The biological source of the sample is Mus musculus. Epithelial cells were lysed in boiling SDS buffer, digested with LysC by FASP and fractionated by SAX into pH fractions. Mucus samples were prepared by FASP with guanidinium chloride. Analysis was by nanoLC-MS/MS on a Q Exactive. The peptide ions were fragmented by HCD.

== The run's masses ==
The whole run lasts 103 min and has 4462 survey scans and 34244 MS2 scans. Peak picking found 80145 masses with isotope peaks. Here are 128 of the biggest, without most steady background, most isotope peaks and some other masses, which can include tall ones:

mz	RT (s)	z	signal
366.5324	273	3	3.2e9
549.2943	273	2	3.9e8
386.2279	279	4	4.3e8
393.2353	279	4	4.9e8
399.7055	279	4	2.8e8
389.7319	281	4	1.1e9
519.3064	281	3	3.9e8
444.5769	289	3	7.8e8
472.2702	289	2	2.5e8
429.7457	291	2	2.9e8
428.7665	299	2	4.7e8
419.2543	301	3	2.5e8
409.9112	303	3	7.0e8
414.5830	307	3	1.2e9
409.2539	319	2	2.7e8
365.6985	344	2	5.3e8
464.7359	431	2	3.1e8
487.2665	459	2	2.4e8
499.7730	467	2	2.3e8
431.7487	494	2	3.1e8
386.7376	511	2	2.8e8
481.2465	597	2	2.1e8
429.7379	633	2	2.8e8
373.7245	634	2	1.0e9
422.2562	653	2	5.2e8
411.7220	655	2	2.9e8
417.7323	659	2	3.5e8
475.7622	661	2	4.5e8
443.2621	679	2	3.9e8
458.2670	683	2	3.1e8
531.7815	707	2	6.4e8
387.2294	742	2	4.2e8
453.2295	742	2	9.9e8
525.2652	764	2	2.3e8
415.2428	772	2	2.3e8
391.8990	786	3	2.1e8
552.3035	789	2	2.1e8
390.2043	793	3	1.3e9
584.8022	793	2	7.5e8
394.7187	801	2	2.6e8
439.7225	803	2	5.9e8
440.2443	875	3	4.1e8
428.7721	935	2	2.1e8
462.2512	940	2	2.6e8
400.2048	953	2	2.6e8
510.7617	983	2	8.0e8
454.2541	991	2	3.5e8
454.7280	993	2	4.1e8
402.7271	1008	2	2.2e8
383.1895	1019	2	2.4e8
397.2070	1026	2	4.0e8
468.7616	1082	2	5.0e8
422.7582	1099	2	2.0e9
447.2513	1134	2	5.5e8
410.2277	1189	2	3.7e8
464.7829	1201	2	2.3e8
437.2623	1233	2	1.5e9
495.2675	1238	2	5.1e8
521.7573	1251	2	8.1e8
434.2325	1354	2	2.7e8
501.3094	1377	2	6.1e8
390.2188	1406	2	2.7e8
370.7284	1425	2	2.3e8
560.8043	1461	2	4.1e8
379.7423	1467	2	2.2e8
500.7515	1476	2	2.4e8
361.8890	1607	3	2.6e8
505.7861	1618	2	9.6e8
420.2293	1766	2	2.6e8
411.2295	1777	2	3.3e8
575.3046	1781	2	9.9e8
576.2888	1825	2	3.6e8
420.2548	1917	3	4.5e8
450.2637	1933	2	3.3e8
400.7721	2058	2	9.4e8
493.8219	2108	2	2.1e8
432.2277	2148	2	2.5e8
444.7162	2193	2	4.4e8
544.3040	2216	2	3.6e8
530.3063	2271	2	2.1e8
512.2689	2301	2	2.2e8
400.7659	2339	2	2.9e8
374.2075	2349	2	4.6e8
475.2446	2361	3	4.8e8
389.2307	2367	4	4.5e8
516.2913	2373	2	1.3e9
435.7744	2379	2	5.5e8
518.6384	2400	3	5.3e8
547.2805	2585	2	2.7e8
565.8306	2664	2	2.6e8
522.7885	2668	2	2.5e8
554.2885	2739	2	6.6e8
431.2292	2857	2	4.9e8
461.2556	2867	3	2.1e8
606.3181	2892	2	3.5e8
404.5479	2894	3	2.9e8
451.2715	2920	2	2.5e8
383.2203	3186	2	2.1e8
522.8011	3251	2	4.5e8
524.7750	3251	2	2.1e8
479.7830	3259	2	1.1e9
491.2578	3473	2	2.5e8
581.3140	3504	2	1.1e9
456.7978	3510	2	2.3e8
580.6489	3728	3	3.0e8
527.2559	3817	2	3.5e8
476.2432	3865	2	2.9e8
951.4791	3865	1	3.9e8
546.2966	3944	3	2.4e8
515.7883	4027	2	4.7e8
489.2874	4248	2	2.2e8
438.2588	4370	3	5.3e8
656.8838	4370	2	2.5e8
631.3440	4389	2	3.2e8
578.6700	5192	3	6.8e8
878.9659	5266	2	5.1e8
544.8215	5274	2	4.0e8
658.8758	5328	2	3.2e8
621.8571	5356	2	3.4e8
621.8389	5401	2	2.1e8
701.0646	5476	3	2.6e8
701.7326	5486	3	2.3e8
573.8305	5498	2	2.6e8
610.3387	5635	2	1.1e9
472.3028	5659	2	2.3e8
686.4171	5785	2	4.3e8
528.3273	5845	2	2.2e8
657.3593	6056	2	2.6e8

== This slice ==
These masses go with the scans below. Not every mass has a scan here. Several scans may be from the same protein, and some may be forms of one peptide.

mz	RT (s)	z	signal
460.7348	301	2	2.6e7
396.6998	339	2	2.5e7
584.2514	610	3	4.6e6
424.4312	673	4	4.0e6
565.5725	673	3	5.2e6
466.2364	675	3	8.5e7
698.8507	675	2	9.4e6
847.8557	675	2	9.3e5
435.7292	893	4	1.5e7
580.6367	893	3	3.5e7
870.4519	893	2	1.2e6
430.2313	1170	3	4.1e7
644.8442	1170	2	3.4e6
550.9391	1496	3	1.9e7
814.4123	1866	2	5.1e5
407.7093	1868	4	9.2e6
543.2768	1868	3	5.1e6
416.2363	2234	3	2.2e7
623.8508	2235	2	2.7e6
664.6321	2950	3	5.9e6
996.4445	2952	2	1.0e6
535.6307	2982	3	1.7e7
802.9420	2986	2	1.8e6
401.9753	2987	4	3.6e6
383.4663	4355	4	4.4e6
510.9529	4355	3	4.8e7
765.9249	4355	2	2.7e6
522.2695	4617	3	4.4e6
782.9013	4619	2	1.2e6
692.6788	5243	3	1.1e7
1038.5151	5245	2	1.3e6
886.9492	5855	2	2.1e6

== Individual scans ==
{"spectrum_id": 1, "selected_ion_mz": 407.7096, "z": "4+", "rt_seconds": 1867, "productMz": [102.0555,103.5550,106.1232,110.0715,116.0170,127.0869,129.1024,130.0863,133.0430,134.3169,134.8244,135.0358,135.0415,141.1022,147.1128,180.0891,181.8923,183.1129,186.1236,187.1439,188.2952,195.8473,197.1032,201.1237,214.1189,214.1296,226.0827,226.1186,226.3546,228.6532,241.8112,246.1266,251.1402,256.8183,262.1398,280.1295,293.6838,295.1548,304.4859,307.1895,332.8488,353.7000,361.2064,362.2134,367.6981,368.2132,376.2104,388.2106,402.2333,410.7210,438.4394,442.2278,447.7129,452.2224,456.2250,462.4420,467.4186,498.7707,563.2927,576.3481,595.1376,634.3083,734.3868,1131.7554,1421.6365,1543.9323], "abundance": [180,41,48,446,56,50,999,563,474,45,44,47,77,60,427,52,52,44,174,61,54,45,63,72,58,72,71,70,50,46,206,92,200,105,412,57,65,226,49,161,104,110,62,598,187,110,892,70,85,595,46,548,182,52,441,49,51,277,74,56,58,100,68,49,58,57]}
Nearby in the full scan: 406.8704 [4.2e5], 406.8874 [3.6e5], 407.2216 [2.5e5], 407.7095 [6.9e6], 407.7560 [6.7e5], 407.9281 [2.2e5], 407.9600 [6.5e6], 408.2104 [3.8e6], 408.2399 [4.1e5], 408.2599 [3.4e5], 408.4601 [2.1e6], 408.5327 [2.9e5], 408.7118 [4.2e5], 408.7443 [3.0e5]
What it could be:
  GRMRIHC[Carbamidomethyl]LENVDK: 0.99
From: Spectrin beta chain, non-erythrocytic 1 (Sptbn1, Q62261)
Fragment ions: 147.1128: y1 +K, 262.1398: y2 +D, 361.2064: y3 +V, 214.1296: b2 +GR, 251.1402: b4++ +MR, 376.2104: b6++ +IH, 456.2250: b7++ +C[Carbamidomethyl], 304.4859: b7+++, 634.3083: b10++ +LEN, 129.1024: y1-H2O, 130.0863: y1-NH3, 197.1032: b2-NH3, 734.3868: b6-NH3, 367.6981: b6-NH3++, 447.7129: b7-NH3++, 102.0555: Imm-E, 110.0715: Imm-H, 133.0430: Imm-C(cam)

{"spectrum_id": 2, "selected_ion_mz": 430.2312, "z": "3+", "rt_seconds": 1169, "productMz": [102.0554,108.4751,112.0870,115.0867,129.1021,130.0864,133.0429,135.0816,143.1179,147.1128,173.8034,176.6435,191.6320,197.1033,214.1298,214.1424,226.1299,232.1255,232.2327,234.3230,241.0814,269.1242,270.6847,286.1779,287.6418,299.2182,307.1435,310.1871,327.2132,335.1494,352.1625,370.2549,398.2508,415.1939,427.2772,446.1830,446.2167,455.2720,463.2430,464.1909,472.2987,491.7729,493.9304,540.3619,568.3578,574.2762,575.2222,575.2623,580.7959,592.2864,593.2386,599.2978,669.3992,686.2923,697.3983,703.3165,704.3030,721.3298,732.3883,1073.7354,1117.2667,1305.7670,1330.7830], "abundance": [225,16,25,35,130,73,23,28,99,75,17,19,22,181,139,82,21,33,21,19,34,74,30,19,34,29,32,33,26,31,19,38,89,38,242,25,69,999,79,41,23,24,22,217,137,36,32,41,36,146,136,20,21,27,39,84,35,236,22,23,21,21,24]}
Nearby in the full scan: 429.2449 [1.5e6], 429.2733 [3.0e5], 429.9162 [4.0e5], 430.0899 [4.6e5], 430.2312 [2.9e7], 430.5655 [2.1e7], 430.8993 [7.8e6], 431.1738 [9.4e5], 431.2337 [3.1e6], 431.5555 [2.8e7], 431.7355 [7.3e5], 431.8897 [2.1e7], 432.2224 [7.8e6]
What it could be:
  GRLAGIEERC[Carbamidomethyl]K: 0.99
From: Spectrin beta chain, non-erythrocytic 1 (Sptbn1, Q62261)
Fragment ions: 147.1128: y1 +K, 307.1435: y2 +C[Carbamidomethyl], 463.2430: y3 +R, 232.1255: y3++, 592.2864: y4 +E, 721.3298: y5 +E, 446.2167: y7++ +GI, 214.1298: b2 +GR, 327.2132: b3 +L, 398.2508: b4 +A, 455.2720: b5 +G, 568.3578: b6 +I, 697.3983: b7 +E, 491.7729: b9++ +ER, 129.1021: y1-H2O, 130.0864: y1-NH3, 574.2762: y4-H2O, 575.2623: y4-NH3, 287.6418: y4-H2O++, 703.3165: y5-H2O, 704.3030: y5-NH3, 352.1625: y5-H2O++, 197.1033: b2-NH3, 310.1871: b3-NH3, 299.2182: a3, 370.2549: a4, 427.2772: a5, 540.3619: a6, 669.3992: a7, 415.1939: internal-EER, 446.1830: internal-ERC[Carbamidomethyl], 575.2222: internal-EERC[Carbamidomethyl], 102.0554: Imm-E, 112.0870: Imm-R-NH3, 133.0429: Imm-C(cam)

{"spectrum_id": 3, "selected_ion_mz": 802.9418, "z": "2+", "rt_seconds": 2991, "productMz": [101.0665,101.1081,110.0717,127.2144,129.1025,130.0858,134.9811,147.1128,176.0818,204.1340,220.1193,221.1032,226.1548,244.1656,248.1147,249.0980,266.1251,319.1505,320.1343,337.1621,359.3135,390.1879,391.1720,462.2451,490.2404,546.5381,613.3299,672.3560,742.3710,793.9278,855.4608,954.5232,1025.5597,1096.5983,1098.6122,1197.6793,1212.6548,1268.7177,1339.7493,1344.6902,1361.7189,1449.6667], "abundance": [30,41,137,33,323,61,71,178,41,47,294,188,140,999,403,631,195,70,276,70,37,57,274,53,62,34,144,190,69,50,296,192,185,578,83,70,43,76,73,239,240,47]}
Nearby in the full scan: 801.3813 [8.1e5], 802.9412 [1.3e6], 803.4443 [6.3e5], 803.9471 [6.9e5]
What it could be:
  QHAAVLEERVLDPK: 0.90
From: Bifunctional 3'-phosphoadenosine 5'-phosphosulfate synthase 2 (Papss2, O88428)
Fragment ions: 147.1128: y1 +K, 244.1656: y2 +P, 1098.6122: y9, 1197.6793: y10 +V, 1268.7177: y11 +A, 1339.7493: y12 +A, 266.1251: b2 +QH, 337.1621: b3 +A, 1361.7189: b12, 129.1025: y1-H2O, 130.0858: y1-NH3, 226.1548: y2-H2O, 248.1147: b2-H2O, 249.0980: b2-NH3, 319.1505: b3-H2O, 320.1343: b3-NH3, 390.1879: b4-H2O, 391.1720: b4-NH3, 490.2404: b5-NH3, 1344.6902: b12-NH3, 672.3560: b12-H2O++, 101.1081: Imm-K, 110.0717: Imm-H

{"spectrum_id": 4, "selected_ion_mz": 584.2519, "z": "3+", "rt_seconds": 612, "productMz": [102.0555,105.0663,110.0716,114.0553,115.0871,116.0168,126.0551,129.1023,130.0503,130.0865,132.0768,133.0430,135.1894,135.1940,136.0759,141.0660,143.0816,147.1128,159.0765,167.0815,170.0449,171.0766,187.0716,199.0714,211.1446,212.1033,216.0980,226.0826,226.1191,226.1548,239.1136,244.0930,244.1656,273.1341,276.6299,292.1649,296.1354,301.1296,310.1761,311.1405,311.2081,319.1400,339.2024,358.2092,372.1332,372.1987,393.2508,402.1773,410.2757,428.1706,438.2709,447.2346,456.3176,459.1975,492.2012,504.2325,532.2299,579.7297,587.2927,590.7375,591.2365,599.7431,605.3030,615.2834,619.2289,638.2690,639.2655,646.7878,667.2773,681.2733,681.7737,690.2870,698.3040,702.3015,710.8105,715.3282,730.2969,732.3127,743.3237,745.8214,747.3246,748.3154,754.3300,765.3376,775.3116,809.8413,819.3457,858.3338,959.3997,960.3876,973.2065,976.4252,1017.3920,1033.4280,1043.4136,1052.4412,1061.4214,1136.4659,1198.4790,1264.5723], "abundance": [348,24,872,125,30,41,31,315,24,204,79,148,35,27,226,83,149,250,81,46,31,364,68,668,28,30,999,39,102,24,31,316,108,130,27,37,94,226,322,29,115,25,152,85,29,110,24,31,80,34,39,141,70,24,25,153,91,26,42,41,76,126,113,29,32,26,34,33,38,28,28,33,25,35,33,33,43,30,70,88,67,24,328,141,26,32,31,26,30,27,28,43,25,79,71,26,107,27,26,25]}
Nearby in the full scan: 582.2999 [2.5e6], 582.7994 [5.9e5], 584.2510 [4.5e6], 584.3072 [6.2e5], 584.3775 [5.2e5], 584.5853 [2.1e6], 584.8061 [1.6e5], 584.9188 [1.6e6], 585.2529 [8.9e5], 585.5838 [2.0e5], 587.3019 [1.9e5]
What it could be:
  [Carbamidomethyl]-GESQRC[Carbamidomethyl]PNC[Carbamidomethyl]GTHYK: 0.70
From: Cytochrome c oxidase subunit 5B, mitochondrial (Cox5b, P19536), if the peptide is right
Fragment ions: 147.1128: y1 +K, 310.1761: y2 +Y, 447.2346: y3 +H, 605.3030: y5 +GT, 765.3376: y6 +C[Carbamidomethyl], 976.4252: y8 +PN, 1136.4659: y9 +C[Carbamidomethyl], 646.7878: y10++ +R, 710.8105: y11++ +Q, 754.3300: y12++ +S, 244.0930: b2 +[Carbamidomethyl]-GE, 615.2834: b5 +SQR, 775.3116: b6 +C[Carbamidomethyl], 129.1023: y1-H2O, 130.0865: y1-NH3, 292.1649: y2-H2O, 587.2927: y5-H2O, 747.3246: y6-H2O, 748.3154: y6-NH3, 959.3997: y8-NH3, 638.2690: y10-NH3++, 702.3015: y11-NH3++, 745.8214: y12-NH3++, 809.8413: y13-H2O++, 226.0826: b2-H2O, 428.1706: b7-NH3++, 216.0980: a2, 141.0660: internal-GT-H2O, 159.0765: internal-GT, 212.1033: internal-PN, 239.1136: internal-TH, 273.1341: internal-HY-CO, 296.1354: internal-GTH, 301.1296: internal-HY, 372.1332: internal-C[Carbamidomethyl]PN, 372.1987: internal-SQR, 402.1773: internal-THY, 459.1975: internal-GTHY, 532.2299: internal-SQRC[Carbamidomethyl], 102.0555: Imm-E, 110.0716: Imm-H, 133.0430: Imm-C(cam), 136.0759: Imm-Y

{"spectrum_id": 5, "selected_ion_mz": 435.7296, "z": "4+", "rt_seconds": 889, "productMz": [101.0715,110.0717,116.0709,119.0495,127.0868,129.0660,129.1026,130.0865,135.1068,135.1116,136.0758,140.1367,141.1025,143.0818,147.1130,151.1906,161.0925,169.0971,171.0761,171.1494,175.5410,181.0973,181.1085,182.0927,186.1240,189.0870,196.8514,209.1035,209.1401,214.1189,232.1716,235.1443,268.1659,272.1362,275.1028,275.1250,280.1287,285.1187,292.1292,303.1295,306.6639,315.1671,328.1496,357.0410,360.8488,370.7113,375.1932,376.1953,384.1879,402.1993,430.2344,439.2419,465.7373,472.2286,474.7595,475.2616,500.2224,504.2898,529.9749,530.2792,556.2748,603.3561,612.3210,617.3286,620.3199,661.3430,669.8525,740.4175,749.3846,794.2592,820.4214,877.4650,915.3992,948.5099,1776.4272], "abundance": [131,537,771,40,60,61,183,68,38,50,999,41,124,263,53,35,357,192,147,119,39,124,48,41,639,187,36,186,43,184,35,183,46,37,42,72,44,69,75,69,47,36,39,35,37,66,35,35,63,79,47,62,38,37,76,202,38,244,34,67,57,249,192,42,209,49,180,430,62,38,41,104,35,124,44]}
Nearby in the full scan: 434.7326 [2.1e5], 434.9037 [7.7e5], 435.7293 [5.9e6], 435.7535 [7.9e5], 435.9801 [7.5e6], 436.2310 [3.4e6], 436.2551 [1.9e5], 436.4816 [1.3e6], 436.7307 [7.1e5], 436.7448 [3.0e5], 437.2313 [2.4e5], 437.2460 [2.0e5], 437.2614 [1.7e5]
What it could be:
  STNVVYQAHHVSRNK: 0.99
From: Bifunctional 3'-phosphoadenosine 5'-phosphosulfate synthase 2 (Papss2, O88428)
Fragment ions: 147.1130: y1 +K, 504.2898: y4 +SRN, 603.3561: y5 +V, 740.4175: y6 +H, 370.7113: y6++, 877.4650: y7 +H, 439.2419: y7++, 948.5099: y8 +A, 474.7595: y8++, 620.3199: y10++ +YQ, 669.8525: y11++ +V, 189.0870: b2 +ST, 303.1295: b3 +N, 402.1993: b4 +V, 129.1026: y1-H2O, 130.0865: y1-NH3, 430.2344: y7-H2O++, 530.2792: y9-NH3++, 661.3430: y11-NH3++, 171.0761: b2-H2O, 285.1187: b3-H2O, 384.1879: b4-H2O, 161.0925: a2, 181.1085: internal-AH-CO, 186.1240: internal-NV-CO, 209.1035: internal-AH, 214.1189: internal-NV, 275.1250: internal-HH, 292.1292: internal-YQ, 315.1671: internal-TNV, 500.2224: internal-YQAH, 101.0715: Imm-Q, 110.0717: Imm-H, 136.0758: Imm-Y

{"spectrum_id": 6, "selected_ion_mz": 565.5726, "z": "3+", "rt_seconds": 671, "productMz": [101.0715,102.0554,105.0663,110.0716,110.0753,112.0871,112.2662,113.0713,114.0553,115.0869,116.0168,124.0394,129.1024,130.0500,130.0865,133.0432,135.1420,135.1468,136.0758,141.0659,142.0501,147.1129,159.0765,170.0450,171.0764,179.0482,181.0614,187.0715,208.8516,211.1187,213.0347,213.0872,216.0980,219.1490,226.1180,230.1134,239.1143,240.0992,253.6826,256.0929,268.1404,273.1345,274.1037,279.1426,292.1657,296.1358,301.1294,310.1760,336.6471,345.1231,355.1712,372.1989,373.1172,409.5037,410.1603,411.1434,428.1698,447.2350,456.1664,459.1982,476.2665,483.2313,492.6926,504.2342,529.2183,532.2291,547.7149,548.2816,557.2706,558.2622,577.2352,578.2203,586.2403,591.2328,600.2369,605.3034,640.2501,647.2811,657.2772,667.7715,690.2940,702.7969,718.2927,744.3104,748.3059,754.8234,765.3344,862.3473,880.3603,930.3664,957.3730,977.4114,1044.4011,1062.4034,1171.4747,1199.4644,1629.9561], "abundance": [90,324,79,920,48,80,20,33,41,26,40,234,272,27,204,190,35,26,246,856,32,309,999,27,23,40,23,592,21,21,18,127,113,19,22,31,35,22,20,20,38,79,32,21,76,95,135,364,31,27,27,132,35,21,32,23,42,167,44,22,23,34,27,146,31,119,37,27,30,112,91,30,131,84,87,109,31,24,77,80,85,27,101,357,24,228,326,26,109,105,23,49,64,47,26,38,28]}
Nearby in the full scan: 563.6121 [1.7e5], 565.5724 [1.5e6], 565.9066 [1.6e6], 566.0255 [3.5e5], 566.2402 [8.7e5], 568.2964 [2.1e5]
What it could be:
  GESQRC[Carbamidomethyl]PN[Deamidated]C[Carbamidomethyl]GTHYK: 0.99
From: Cytochrome c oxidase subunit 5B, mitochondrial (Cox5b, P19536)
Fragment ions: 147.1129: y1 +K, 310.1760: y2 +Y, 447.2350: y3 +H, 548.2816: y4 +T, 605.3034: y5 +G, 765.3344: y6 +C[Carbamidomethyl], 880.3603: y7 +N[Deamidated], 977.4114: y8 +P, 647.2811: y10++ +RC[Carbamidomethyl], 754.8234: y12++ +SQ, 187.0715: b2 +GE, 274.1037: b3 +S, 558.2622: b5 +QR, 718.2927: b6 +C[Carbamidomethyl], 930.3664: b8 +PN[Deamidated], 129.1024: y1-H2O, 130.0865: y1-NH3, 292.1657: y2-H2O, 748.3059: y6-NH3, 862.3473: y7-H2O, 702.7969: y11-NH3++, 256.0929: b3-H2O, 159.0765: a2, 690.2940: a6, 211.1187: internal-TH-CO, 213.0872: internal-PN[Deamidated], 216.0980: internal-SQ, 239.1143: internal-TH, 273.1345: internal-HY-CO, 296.1358: internal-GTH, 301.1294: internal-HY, 372.1989: internal-SQR, 373.1172: internal-C[Carbamidomethyl]PN[Deamidated], 456.1664: internal-C[Carbamidomethyl]GTH, 459.1982: internal-GTHY, 529.2183: internal-RC[Carbamidomethyl]PN[Deamidated], 532.2291: internal-SQRC[Carbamidomethyl], 101.0715: Imm-Q, 102.0554: Imm-E, 110.0716: Imm-H, 112.0871: Imm-R-NH3, 133.0432: Imm-C(cam), 136.0758: Imm-Y

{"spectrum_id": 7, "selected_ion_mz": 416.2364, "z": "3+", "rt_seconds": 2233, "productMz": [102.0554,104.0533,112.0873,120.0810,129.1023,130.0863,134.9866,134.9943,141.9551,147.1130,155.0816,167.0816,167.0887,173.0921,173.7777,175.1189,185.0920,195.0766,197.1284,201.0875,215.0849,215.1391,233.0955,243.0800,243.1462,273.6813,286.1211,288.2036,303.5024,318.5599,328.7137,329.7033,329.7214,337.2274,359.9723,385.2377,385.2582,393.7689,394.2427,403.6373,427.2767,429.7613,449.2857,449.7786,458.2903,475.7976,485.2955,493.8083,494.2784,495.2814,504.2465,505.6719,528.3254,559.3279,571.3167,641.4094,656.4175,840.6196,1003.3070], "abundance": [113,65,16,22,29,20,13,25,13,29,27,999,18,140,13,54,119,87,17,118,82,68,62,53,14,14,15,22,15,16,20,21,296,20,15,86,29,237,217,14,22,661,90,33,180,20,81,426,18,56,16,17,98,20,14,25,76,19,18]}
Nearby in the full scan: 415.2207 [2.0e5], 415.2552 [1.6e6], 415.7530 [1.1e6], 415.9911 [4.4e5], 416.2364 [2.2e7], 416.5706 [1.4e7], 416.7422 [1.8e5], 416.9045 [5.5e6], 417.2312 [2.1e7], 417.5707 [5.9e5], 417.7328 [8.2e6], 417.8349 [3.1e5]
What it could be:
  EMAELTRLRK: 0.99
From: Spectrin beta chain, non-erythrocytic 1 (Sptbn1, Q62261)
Fragment ions: 147.1130: y1 +K, 337.2274: y5++, 393.7689: y6++ +L, 458.2903: y7++ +E, 493.8083: y8++ +A, 559.3279: y9++ +M, 129.1023: y1-H2O, 130.0863: y1-NH3, 656.4175: y5-NH3, 328.7137: y5-NH3++, 385.2582: y6-NH3++, 449.2857: y7-H2O++, 449.7786: y7-NH3++, 485.2955: y8-NH3++, 243.0800: b2-H2O, 102.0554: a1, 233.0955: a2, 104.0533: Imm-M, 112.0873: Imm-R-NH3

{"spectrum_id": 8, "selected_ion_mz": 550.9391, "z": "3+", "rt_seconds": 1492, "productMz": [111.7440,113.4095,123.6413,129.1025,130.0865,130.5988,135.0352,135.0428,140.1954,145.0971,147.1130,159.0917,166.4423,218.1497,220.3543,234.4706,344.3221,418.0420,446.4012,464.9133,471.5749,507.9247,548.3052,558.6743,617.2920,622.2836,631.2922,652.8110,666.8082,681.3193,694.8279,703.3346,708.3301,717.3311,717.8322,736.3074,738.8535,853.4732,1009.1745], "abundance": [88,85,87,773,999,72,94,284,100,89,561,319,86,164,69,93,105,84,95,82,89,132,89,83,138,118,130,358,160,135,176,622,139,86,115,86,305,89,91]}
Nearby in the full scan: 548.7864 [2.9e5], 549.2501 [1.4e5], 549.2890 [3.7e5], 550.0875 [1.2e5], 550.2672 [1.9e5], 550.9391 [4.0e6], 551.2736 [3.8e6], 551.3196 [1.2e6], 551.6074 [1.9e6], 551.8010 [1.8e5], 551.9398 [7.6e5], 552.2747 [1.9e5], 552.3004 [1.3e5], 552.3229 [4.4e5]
What it could be:
  EERC[Carbamidomethyl]SRVWGTATAK: 0.90
From: Bifunctional 3'-phosphoadenosine 5'-phosphosulfate synthase 2 (Papss2, O88428)
Fragment ions: 147.1130: y1 +K, 218.1497: y2 +A, 548.3052: y6, 464.9133: y12+++, 507.9247: y13+++ +E, 631.2922: b10++, 666.8082: b11++ +A, 717.3311: b12++ +T, 129.1025: y1-H2O, 130.0865: y1-NH3, 622.2836: b10-H2O++, 708.3301: b12-H2O++, 159.0917: Imm-W, 717.8322: b12++ 13C

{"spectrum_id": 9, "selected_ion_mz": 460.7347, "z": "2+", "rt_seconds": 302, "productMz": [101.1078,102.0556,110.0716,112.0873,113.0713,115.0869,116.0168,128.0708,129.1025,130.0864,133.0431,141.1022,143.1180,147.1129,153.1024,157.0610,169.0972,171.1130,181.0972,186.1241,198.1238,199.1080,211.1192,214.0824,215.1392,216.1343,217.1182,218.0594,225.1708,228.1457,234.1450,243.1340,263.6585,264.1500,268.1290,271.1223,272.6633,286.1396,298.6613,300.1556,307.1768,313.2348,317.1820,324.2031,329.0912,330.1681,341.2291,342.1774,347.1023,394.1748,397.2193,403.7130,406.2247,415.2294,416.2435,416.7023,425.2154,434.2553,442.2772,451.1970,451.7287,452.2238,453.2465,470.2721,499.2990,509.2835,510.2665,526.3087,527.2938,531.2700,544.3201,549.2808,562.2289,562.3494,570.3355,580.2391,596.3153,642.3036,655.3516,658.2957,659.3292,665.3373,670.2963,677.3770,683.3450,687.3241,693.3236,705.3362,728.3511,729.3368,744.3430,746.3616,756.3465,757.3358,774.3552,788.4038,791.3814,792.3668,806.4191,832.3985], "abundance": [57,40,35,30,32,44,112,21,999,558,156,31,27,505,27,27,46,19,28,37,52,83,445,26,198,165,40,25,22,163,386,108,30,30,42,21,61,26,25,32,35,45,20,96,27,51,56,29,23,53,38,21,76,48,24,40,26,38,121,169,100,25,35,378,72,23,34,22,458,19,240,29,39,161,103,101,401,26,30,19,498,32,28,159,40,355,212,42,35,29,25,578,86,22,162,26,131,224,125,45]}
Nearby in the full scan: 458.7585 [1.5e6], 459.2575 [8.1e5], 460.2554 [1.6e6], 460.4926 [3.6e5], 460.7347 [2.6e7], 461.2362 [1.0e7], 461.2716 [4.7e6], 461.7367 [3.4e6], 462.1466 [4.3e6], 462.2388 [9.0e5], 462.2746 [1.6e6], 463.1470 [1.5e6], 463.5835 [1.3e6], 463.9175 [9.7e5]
What it could be:
  ARLEGC[Carbamidomethyl]SK: 0.99
From: Bifunctional 3'-phosphoadenosine 5'-phosphosulfate synthase 2 (Papss2, O88428)
Fragment ions: 147.1129: y1 +K, 234.1450: y2 +S, 394.1748: y3 +C[Carbamidomethyl], 451.1970: y4 +G, 580.2391: y5 +E, 693.3236: y6 +L, 425.2154: y7++ +R, 228.1457: b2 +AR, 341.2291: b3 +L, 470.2721: b4 +E, 527.2938: b5 +G, 264.1500: b5++, 687.3241: b6 +C[Carbamidomethyl], 774.3552: b7 +S, 129.1025: y1-H2O, 130.0864: y1-NH3, 216.1343: y2-H2O, 217.1182: y2-NH3, 562.2289: y5-H2O, 832.3985: y7-NH3, 416.7023: y7-NH3++, 211.1192: b2-NH3, 324.2031: b3-NH3, 453.2465: b4-NH3, 509.2835: b5-H2O, 510.2665: b5-NH3, 670.2963: b6-NH3, 756.3465: b7-H2O, 757.3358: b7-NH3, 313.2348: a3, 442.2772: a4, 499.2990: a5, 659.3292: a6, 746.3616: a7, 451.7287: parent-H2O++, 452.2238: parent-NH3++, 215.1392: internal-LE-CO, 218.0594: internal-GC[Carbamidomethyl], 243.1340: internal-LE, 300.1556: internal-LEG, 329.0912: internal-EGC[Carbamidomethyl]-H2O, 347.1023: internal-EGC[Carbamidomethyl], 101.1078: Imm-K, 102.0556: Imm-E, 112.0873: Imm-R-NH3, 133.0431: Imm-C(cam)

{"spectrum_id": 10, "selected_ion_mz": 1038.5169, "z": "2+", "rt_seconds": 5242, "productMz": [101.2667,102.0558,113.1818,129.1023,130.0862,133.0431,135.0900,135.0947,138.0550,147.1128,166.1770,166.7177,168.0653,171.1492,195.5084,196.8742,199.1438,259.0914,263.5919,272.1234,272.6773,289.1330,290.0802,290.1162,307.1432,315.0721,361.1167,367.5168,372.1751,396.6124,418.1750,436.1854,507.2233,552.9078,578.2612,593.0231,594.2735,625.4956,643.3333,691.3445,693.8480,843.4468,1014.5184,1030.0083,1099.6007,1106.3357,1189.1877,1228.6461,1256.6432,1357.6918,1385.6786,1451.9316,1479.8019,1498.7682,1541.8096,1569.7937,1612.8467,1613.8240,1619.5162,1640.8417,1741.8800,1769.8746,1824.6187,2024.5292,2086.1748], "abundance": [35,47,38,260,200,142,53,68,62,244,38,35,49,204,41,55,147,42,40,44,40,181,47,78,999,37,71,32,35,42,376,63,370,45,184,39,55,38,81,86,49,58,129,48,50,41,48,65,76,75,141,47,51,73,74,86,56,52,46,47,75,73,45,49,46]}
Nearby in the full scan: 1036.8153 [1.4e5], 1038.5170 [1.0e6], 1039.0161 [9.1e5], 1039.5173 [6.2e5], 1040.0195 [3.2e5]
What it could be:
  VVGC[Carbamidomethyl]ARTVGNIEELAAEC[Carbamidomethyl]K: 0.99
From: Dehydrogenase/reductase SDR family member 11 (Dhrs11, Q3U0B3)
Fragment ions: 147.1128: y1 +K, 307.1432: y2 +C[Carbamidomethyl], 436.1854: y3 +E, 507.2233: y4 +A, 578.2612: y5 +A, 691.3445: y6 +L, 199.1438: b2 +VV, 643.3333: b6, 843.4468: b8 +TV, 1014.5184: b10 +GN, 1256.6432: b12 +IE, 1385.6786: b13 +E, 1498.7682: b14 +L, 1569.7937: b15 +A, 1640.8417: b16 +A, 1769.8746: b17 +E, 129.1023: y1-H2O, 130.0862: y1-NH3, 289.1330: y2-H2O, 290.1162: y2-NH3, 418.1750: y3-H2O, 171.1492: a2, 1228.6461: a12, 1357.6918: a13, 1541.8096: a15, 1612.8467: a16, 1741.8800: a17, 1030.0083: parent-NH3++, 259.0914: internal-EE, 272.1234: internal-AAE, 290.0802: internal-EC[Carbamidomethyl], 361.1167: internal-AEC[Carbamidomethyl], 372.1751: internal-IEE, 102.0558: Imm-E, 133.0431: Imm-C(cam)

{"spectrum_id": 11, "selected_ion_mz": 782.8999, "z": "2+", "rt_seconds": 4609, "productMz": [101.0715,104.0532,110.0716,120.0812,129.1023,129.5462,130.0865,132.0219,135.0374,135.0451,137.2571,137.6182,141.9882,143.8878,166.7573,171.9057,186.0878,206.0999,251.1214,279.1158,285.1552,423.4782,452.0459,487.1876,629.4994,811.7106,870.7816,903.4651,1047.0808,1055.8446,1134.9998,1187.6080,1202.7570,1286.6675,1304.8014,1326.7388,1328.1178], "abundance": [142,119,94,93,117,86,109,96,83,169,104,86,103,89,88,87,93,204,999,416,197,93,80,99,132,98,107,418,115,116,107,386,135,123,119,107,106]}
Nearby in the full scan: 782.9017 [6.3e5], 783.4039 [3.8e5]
What it could be:
  MFVGQVPRTWSEK: 0.90
From: CUGBP Elav-like family member 1 (Celf1, P28659)
Fragment ions: 903.4651: y7, 1187.6080: y10 +GQV, 1286.6675: y11 +V, 279.1158: b2 +MF, 129.1023: y1-H2O, 130.0865: y1-NH3, 251.1214: a2, 186.0878: internal-GQ, 285.1552: internal-VGQ, 101.0715: Imm-Q, 104.0532: Imm-M, 120.0812: Imm-F

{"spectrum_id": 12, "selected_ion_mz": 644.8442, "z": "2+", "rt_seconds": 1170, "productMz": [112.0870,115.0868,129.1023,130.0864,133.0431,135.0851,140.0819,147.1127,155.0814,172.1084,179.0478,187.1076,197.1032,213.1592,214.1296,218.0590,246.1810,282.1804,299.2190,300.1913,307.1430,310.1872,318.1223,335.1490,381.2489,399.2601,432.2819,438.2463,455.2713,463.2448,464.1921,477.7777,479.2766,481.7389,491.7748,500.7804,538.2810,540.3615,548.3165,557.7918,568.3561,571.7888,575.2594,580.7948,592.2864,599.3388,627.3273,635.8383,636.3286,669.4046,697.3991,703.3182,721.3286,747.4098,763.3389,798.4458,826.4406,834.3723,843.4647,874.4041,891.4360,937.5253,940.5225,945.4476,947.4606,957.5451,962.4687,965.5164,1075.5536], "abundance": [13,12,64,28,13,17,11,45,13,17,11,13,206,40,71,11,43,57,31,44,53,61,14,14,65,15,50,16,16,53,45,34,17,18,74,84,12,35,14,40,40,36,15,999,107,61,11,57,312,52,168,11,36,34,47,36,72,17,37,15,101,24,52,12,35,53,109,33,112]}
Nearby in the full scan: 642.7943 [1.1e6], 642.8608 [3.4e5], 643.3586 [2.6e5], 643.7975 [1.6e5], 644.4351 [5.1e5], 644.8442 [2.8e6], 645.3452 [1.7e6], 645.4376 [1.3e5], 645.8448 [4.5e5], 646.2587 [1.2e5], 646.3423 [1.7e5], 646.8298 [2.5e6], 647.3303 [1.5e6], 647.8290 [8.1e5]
The same neutral mass as scan 2, at another charge and at about the same time. Recurring here: that scan's b6, b7, b9++, y1, y2, y3, y4 and y5.
What it could be:
  GRLAGIEERC[Carbamidomethyl]K: 0.99
From: Spectrin beta chain, non-erythrocytic 1 (Sptbn1, Q62261)
Fragment ions: 147.1127: y1 +K, 307.1430: y2 +C[Carbamidomethyl], 463.2448: y3 +R, 592.2864: y4 +E, 721.3286: y5 +E, 891.4360: y7 +GI, 962.4687: y8 +A, 481.7389: y8++, 1075.5536: y9 +L, 538.2810: y9++, 214.1296: b2 +GR, 455.2713: b5 +LAG, 568.3561: b6 +I, 697.3991: b7 +E, 826.4406: b8 +E, 491.7748: b9++ +R, 571.7888: b10++ +C[Carbamidomethyl], 129.1023: y1-H2O, 130.0864: y1-NH3, 575.2594: y4-NH3, 703.3182: y5-H2O, 874.4041: y7-NH3, 945.4476: y8-NH3, 197.1032: b2-NH3, 310.1872: b3-NH3, 438.2463: b5-NH3, 965.5164: b9-NH3, 299.2190: a3, 540.3615: a6, 669.4046: a7, 798.4458: a8, 635.8383: parent-H2O++, 636.3286: parent-NH3++, 112.0870: Imm-R-NH3, 133.0431: Imm-C(cam)

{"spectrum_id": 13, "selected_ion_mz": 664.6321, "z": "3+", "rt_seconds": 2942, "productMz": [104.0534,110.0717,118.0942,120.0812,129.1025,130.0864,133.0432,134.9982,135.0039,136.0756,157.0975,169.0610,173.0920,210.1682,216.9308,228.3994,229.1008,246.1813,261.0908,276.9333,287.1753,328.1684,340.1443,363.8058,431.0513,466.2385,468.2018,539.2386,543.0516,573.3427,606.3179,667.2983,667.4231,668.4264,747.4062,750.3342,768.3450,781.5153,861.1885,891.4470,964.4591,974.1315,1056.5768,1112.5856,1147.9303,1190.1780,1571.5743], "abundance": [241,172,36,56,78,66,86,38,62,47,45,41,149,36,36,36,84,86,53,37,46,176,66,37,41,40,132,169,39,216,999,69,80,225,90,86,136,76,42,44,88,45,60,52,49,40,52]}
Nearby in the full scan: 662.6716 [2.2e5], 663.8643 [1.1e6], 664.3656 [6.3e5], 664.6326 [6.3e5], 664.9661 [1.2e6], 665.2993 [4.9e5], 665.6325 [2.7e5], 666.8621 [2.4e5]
What it could be:
  AMHQAQTMEGC[Carbamidomethyl]SSPMVVK: 0.99
From: CUGBP Elav-like family member 1 (Celf1, P28659)
Fragment ions: 246.1813: y2 +VK, 573.3427: y5 +PMV, 287.1753: y5++, 747.4062: y7 +SS, 964.4591: y9 +GC[Carbamidomethyl], 340.1443: b3 +AMH, 468.2018: b4 +Q, 539.2386: b5 +A, 667.2983: b6 +Q, 768.3450: b7 +T, 129.1025: y1-H2O, 130.0864: y1-NH3, 750.3342: b7-H2O, 328.1684: internal-PMV, 104.0534: Imm-M, 110.0717: Imm-H, 133.0432: Imm-C(cam)

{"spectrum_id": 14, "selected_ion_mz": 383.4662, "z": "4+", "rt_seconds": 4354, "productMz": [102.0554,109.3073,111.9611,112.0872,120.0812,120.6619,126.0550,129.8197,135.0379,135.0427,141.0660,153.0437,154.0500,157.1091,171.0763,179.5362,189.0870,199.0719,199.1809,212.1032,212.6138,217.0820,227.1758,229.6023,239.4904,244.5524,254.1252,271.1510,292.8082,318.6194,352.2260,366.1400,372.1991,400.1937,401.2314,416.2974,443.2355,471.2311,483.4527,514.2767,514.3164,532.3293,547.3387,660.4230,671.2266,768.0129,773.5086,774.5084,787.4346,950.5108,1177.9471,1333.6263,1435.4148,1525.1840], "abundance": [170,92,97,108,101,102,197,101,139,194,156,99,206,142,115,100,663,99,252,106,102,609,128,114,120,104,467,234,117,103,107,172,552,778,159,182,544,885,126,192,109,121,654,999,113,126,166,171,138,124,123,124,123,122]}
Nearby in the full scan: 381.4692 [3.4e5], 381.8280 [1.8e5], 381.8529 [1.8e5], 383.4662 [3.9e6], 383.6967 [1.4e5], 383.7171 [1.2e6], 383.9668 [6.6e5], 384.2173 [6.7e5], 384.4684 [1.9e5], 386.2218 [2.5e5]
What it could be:
  NREAASELLMRLK: 0.99
From: Spectrin beta chain, non-erythrocytic 1 (Sptbn1, Q62261)
Fragment ions: 416.2974: y3 +RLK, 547.3387: y4 +M, 660.4230: y5 +L, 773.5086: y6 +L, 271.1510: b2 +NR, 400.1937: b3 +E, 471.2311: b4 +A, 254.1252: b2-NH3, 372.1991: a3, 443.2355: a4, 189.0870: internal-SE-CO, 199.0719: internal-SE-H2O, 199.1809: internal-LL-CO, 217.0820: internal-SE, 227.1758: internal-LL, 401.2314: internal-LMR, 514.3164: internal-LLMR, 102.0554: Imm-E, 112.0872: Imm-R-NH3

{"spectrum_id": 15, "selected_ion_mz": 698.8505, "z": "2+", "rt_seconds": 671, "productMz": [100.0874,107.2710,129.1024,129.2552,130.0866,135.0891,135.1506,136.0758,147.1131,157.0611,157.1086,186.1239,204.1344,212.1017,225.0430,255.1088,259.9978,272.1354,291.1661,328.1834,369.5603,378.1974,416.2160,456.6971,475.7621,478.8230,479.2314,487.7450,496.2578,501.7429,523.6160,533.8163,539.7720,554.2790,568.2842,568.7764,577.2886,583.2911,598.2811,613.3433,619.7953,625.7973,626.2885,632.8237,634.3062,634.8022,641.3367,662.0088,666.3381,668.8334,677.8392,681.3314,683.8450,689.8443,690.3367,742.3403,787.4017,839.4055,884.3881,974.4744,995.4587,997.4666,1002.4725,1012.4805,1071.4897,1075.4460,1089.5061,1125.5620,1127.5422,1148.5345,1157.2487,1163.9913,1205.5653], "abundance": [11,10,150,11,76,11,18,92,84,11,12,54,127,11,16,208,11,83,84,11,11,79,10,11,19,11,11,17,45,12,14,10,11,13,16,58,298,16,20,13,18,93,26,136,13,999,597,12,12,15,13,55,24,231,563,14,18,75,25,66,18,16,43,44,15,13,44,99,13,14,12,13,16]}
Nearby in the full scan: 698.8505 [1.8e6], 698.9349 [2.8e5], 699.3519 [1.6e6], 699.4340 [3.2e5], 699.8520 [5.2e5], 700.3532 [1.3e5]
What it could be:
  DRLGGRSGGYSSGK: 0.99
From: Protein disulfide-isomerase A6 (Pdia6, Q922R8)
Fragment ions: 147.1131: y1 +K, 204.1344: y2 +G, 291.1661: y3 +S, 378.1974: y4 +S, 598.2811: y6 +GY, 742.3403: y8 +SG, 1012.4805: y11 +GGR, 1125.5620: y12 +L, 641.3367: y13++ +R, 272.1354: b2 +DR, 625.7973: b13++, 129.1024: y1-H2O, 130.0866: y1-NH3, 186.1239: y2-H2O, 995.4587: y11-NH3, 554.2790: y12-H2O++, 632.8237: y13-NH3++, 255.1088: b2-NH3, 839.4055: b9-NH3, 1002.4725: b10-NH3, 501.7429: b10-NH3++, 1089.5061: b11-NH3, 689.8443: parent-H2O++, 690.3367: parent-NH3++, 136.0758: Imm-Y

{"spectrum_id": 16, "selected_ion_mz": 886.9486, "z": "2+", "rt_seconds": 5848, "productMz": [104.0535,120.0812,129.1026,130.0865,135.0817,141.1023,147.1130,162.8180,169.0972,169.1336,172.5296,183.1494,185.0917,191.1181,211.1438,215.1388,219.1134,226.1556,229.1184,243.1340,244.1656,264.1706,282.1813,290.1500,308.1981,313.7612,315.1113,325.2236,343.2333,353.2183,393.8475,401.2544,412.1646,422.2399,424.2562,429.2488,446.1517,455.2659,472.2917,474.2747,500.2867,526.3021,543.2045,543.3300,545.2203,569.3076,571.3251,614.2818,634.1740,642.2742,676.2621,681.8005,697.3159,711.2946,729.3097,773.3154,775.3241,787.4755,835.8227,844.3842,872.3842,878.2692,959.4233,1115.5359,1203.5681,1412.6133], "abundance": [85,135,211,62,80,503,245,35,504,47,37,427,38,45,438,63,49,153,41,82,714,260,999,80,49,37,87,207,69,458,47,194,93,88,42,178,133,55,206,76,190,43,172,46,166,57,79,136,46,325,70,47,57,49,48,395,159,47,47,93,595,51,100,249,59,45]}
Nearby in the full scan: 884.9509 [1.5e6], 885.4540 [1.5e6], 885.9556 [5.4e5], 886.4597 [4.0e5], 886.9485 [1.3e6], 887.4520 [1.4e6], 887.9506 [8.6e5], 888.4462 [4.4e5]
What it could be:
  APLAFASPPGC[Carbamidomethyl]MVMVPK: 0.99
From: D-glutamate cyclase, mitochondrial (Dglucy, Q8BH86)
Fragment ions: 147.1130: y1 +K, 244.1656: y2 +P, 343.2333: y3 +V, 474.2747: y4 +M, 1115.5359: y10, 169.0972: b2 +AP, 282.1813: b3 +L, 353.2183: b4 +A, 500.2867: b5 +F, 571.3251: b6 +A, 129.1026: y1-H2O, 130.0865: y1-NH3, 226.1556: y2-H2O, 325.2236: y3-H2O, 264.1706: b3-H2O, 141.1023: a2, 472.2917: a5, 543.3300: a6, 183.1494: internal-PL-CO, 185.0917: internal-SP, 191.1181: internal-AF-CO, 211.1438: internal-PL, 219.1134: internal-AF, 290.1500: internal-AFA, 315.1113: internal-PGC[Carbamidomethyl], 412.1646: internal-PPGC[Carbamidomethyl], 429.2488: internal-PLAF, 446.1517: internal-PGC[Carbamidomethyl]M, 543.2045: internal-PPGC[Carbamidomethyl]M, 545.2203: internal-PGC[Carbamidomethyl]MV, 642.2742: internal-PPGC[Carbamidomethyl]MV, 676.2621: internal-PGC[Carbamidomethyl]MVM, 104.0535: Imm-M, 120.0812: Imm-F

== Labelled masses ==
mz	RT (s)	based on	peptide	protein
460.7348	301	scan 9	ARLEGC[Carbamidomethyl]SK	Papss2
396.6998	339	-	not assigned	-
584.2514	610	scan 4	[Carbamidomethyl]-GESQRC[Carbamidomethyl]PNC[Carbamidomethyl]GTHYK (uncertain)	Cox5b, if the peptide is right
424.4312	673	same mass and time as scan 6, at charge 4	GESQRC[Carbamidomethyl]PN[Deamidated]C[Carbamidomethyl]GTHYK	Cox5b
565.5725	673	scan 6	GESQRC[Carbamidomethyl]PN[Deamidated]C[Carbamidomethyl]GTHYK	Cox5b
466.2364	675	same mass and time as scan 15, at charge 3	DRLGGRSGGYSSGK	Pdia6
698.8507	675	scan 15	DRLGGRSGGYSSGK	Pdia6
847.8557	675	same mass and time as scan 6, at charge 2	GESQRC[Carbamidomethyl]PN[Deamidated]C[Carbamidomethyl]GTHYK	Cox5b
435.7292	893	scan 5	STNVVYQAHHVSRNK	Papss2
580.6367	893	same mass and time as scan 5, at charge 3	STNVVYQAHHVSRNK	Papss2
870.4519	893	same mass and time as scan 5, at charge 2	STNVVYQAHHVSRNK	Papss2
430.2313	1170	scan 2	GRLAGIEERC[Carbamidomethyl]K	Sptbn1
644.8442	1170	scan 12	GRLAGIEERC[Carbamidomethyl]K	Sptbn1
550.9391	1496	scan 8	EERC[Carbamidomethyl]SRVWGTATAK	Papss2
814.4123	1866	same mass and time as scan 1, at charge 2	GRMRIHC[Carbamidomethyl]LENVDK	Sptbn1
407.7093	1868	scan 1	GRMRIHC[Carbamidomethyl]LENVDK	Sptbn1
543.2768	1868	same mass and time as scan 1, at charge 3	GRMRIHC[Carbamidomethyl]LENVDK	Sptbn1
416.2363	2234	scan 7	EMAELTRLRK	Sptbn1
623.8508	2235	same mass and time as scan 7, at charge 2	EMAELTRLRK	Sptbn1
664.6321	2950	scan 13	AMHQAQTMEGC[Carbamidomethyl]SSPMVVK	Celf1
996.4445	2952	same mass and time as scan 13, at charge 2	AMHQAQTMEGC[Carbamidomethyl]SSPMVVK	Celf1
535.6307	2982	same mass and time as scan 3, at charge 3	QHAAVLEERVLDPK	Papss2
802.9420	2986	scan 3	QHAAVLEERVLDPK	Papss2
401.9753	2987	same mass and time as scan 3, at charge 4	QHAAVLEERVLDPK	Papss2
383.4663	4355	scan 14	NREAASELLMRLK	Sptbn1
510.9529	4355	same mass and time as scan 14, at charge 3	NREAASELLMRLK	Sptbn1
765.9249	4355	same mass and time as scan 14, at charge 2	NREAASELLMRLK	Sptbn1
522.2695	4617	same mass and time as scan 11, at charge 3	MFVGQVPRTWSEK	Celf1
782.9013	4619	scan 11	MFVGQVPRTWSEK	Celf1
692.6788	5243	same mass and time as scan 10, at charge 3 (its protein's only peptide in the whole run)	VVGC[Carbamidomethyl]ARTVGNIEELAAEC[Carbamidomethyl]K	Dhrs11 (rests on one peptide)
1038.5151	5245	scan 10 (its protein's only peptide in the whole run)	VVGC[Carbamidomethyl]ARTVGNIEELAAEC[Carbamidomethyl]K	Dhrs11 (rests on one peptide)
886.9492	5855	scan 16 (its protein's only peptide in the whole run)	APLAFASPPGC[Carbamidomethyl]MVMVPK	Dglucy (rests on one peptide)

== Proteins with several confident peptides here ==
- Scans 1, 2, 7, 12 and 14: 4 peptides of Spectrin beta chain, non-erythrocytic 1 (Sptbn1, Q62261). These scans cover residues 106-118, 822-842 and 1260-1272 of its 2363 residues.
- Scans 3, 5, 8 and 9: 4 peptides of Bifunctional 3'-phosphoadenosine 5'-phosphosulfate synthase 2 (Papss2, O88428). These scans cover residues 16-30, 314-321, 345-358 and 467-480 of its 621 residues.
- Scans 11 and 13: 2 peptides of CUGBP Elav-like family member 1 (Celf1, P28659). These scans cover residues 18-30 and 167-184 of its 486 residues.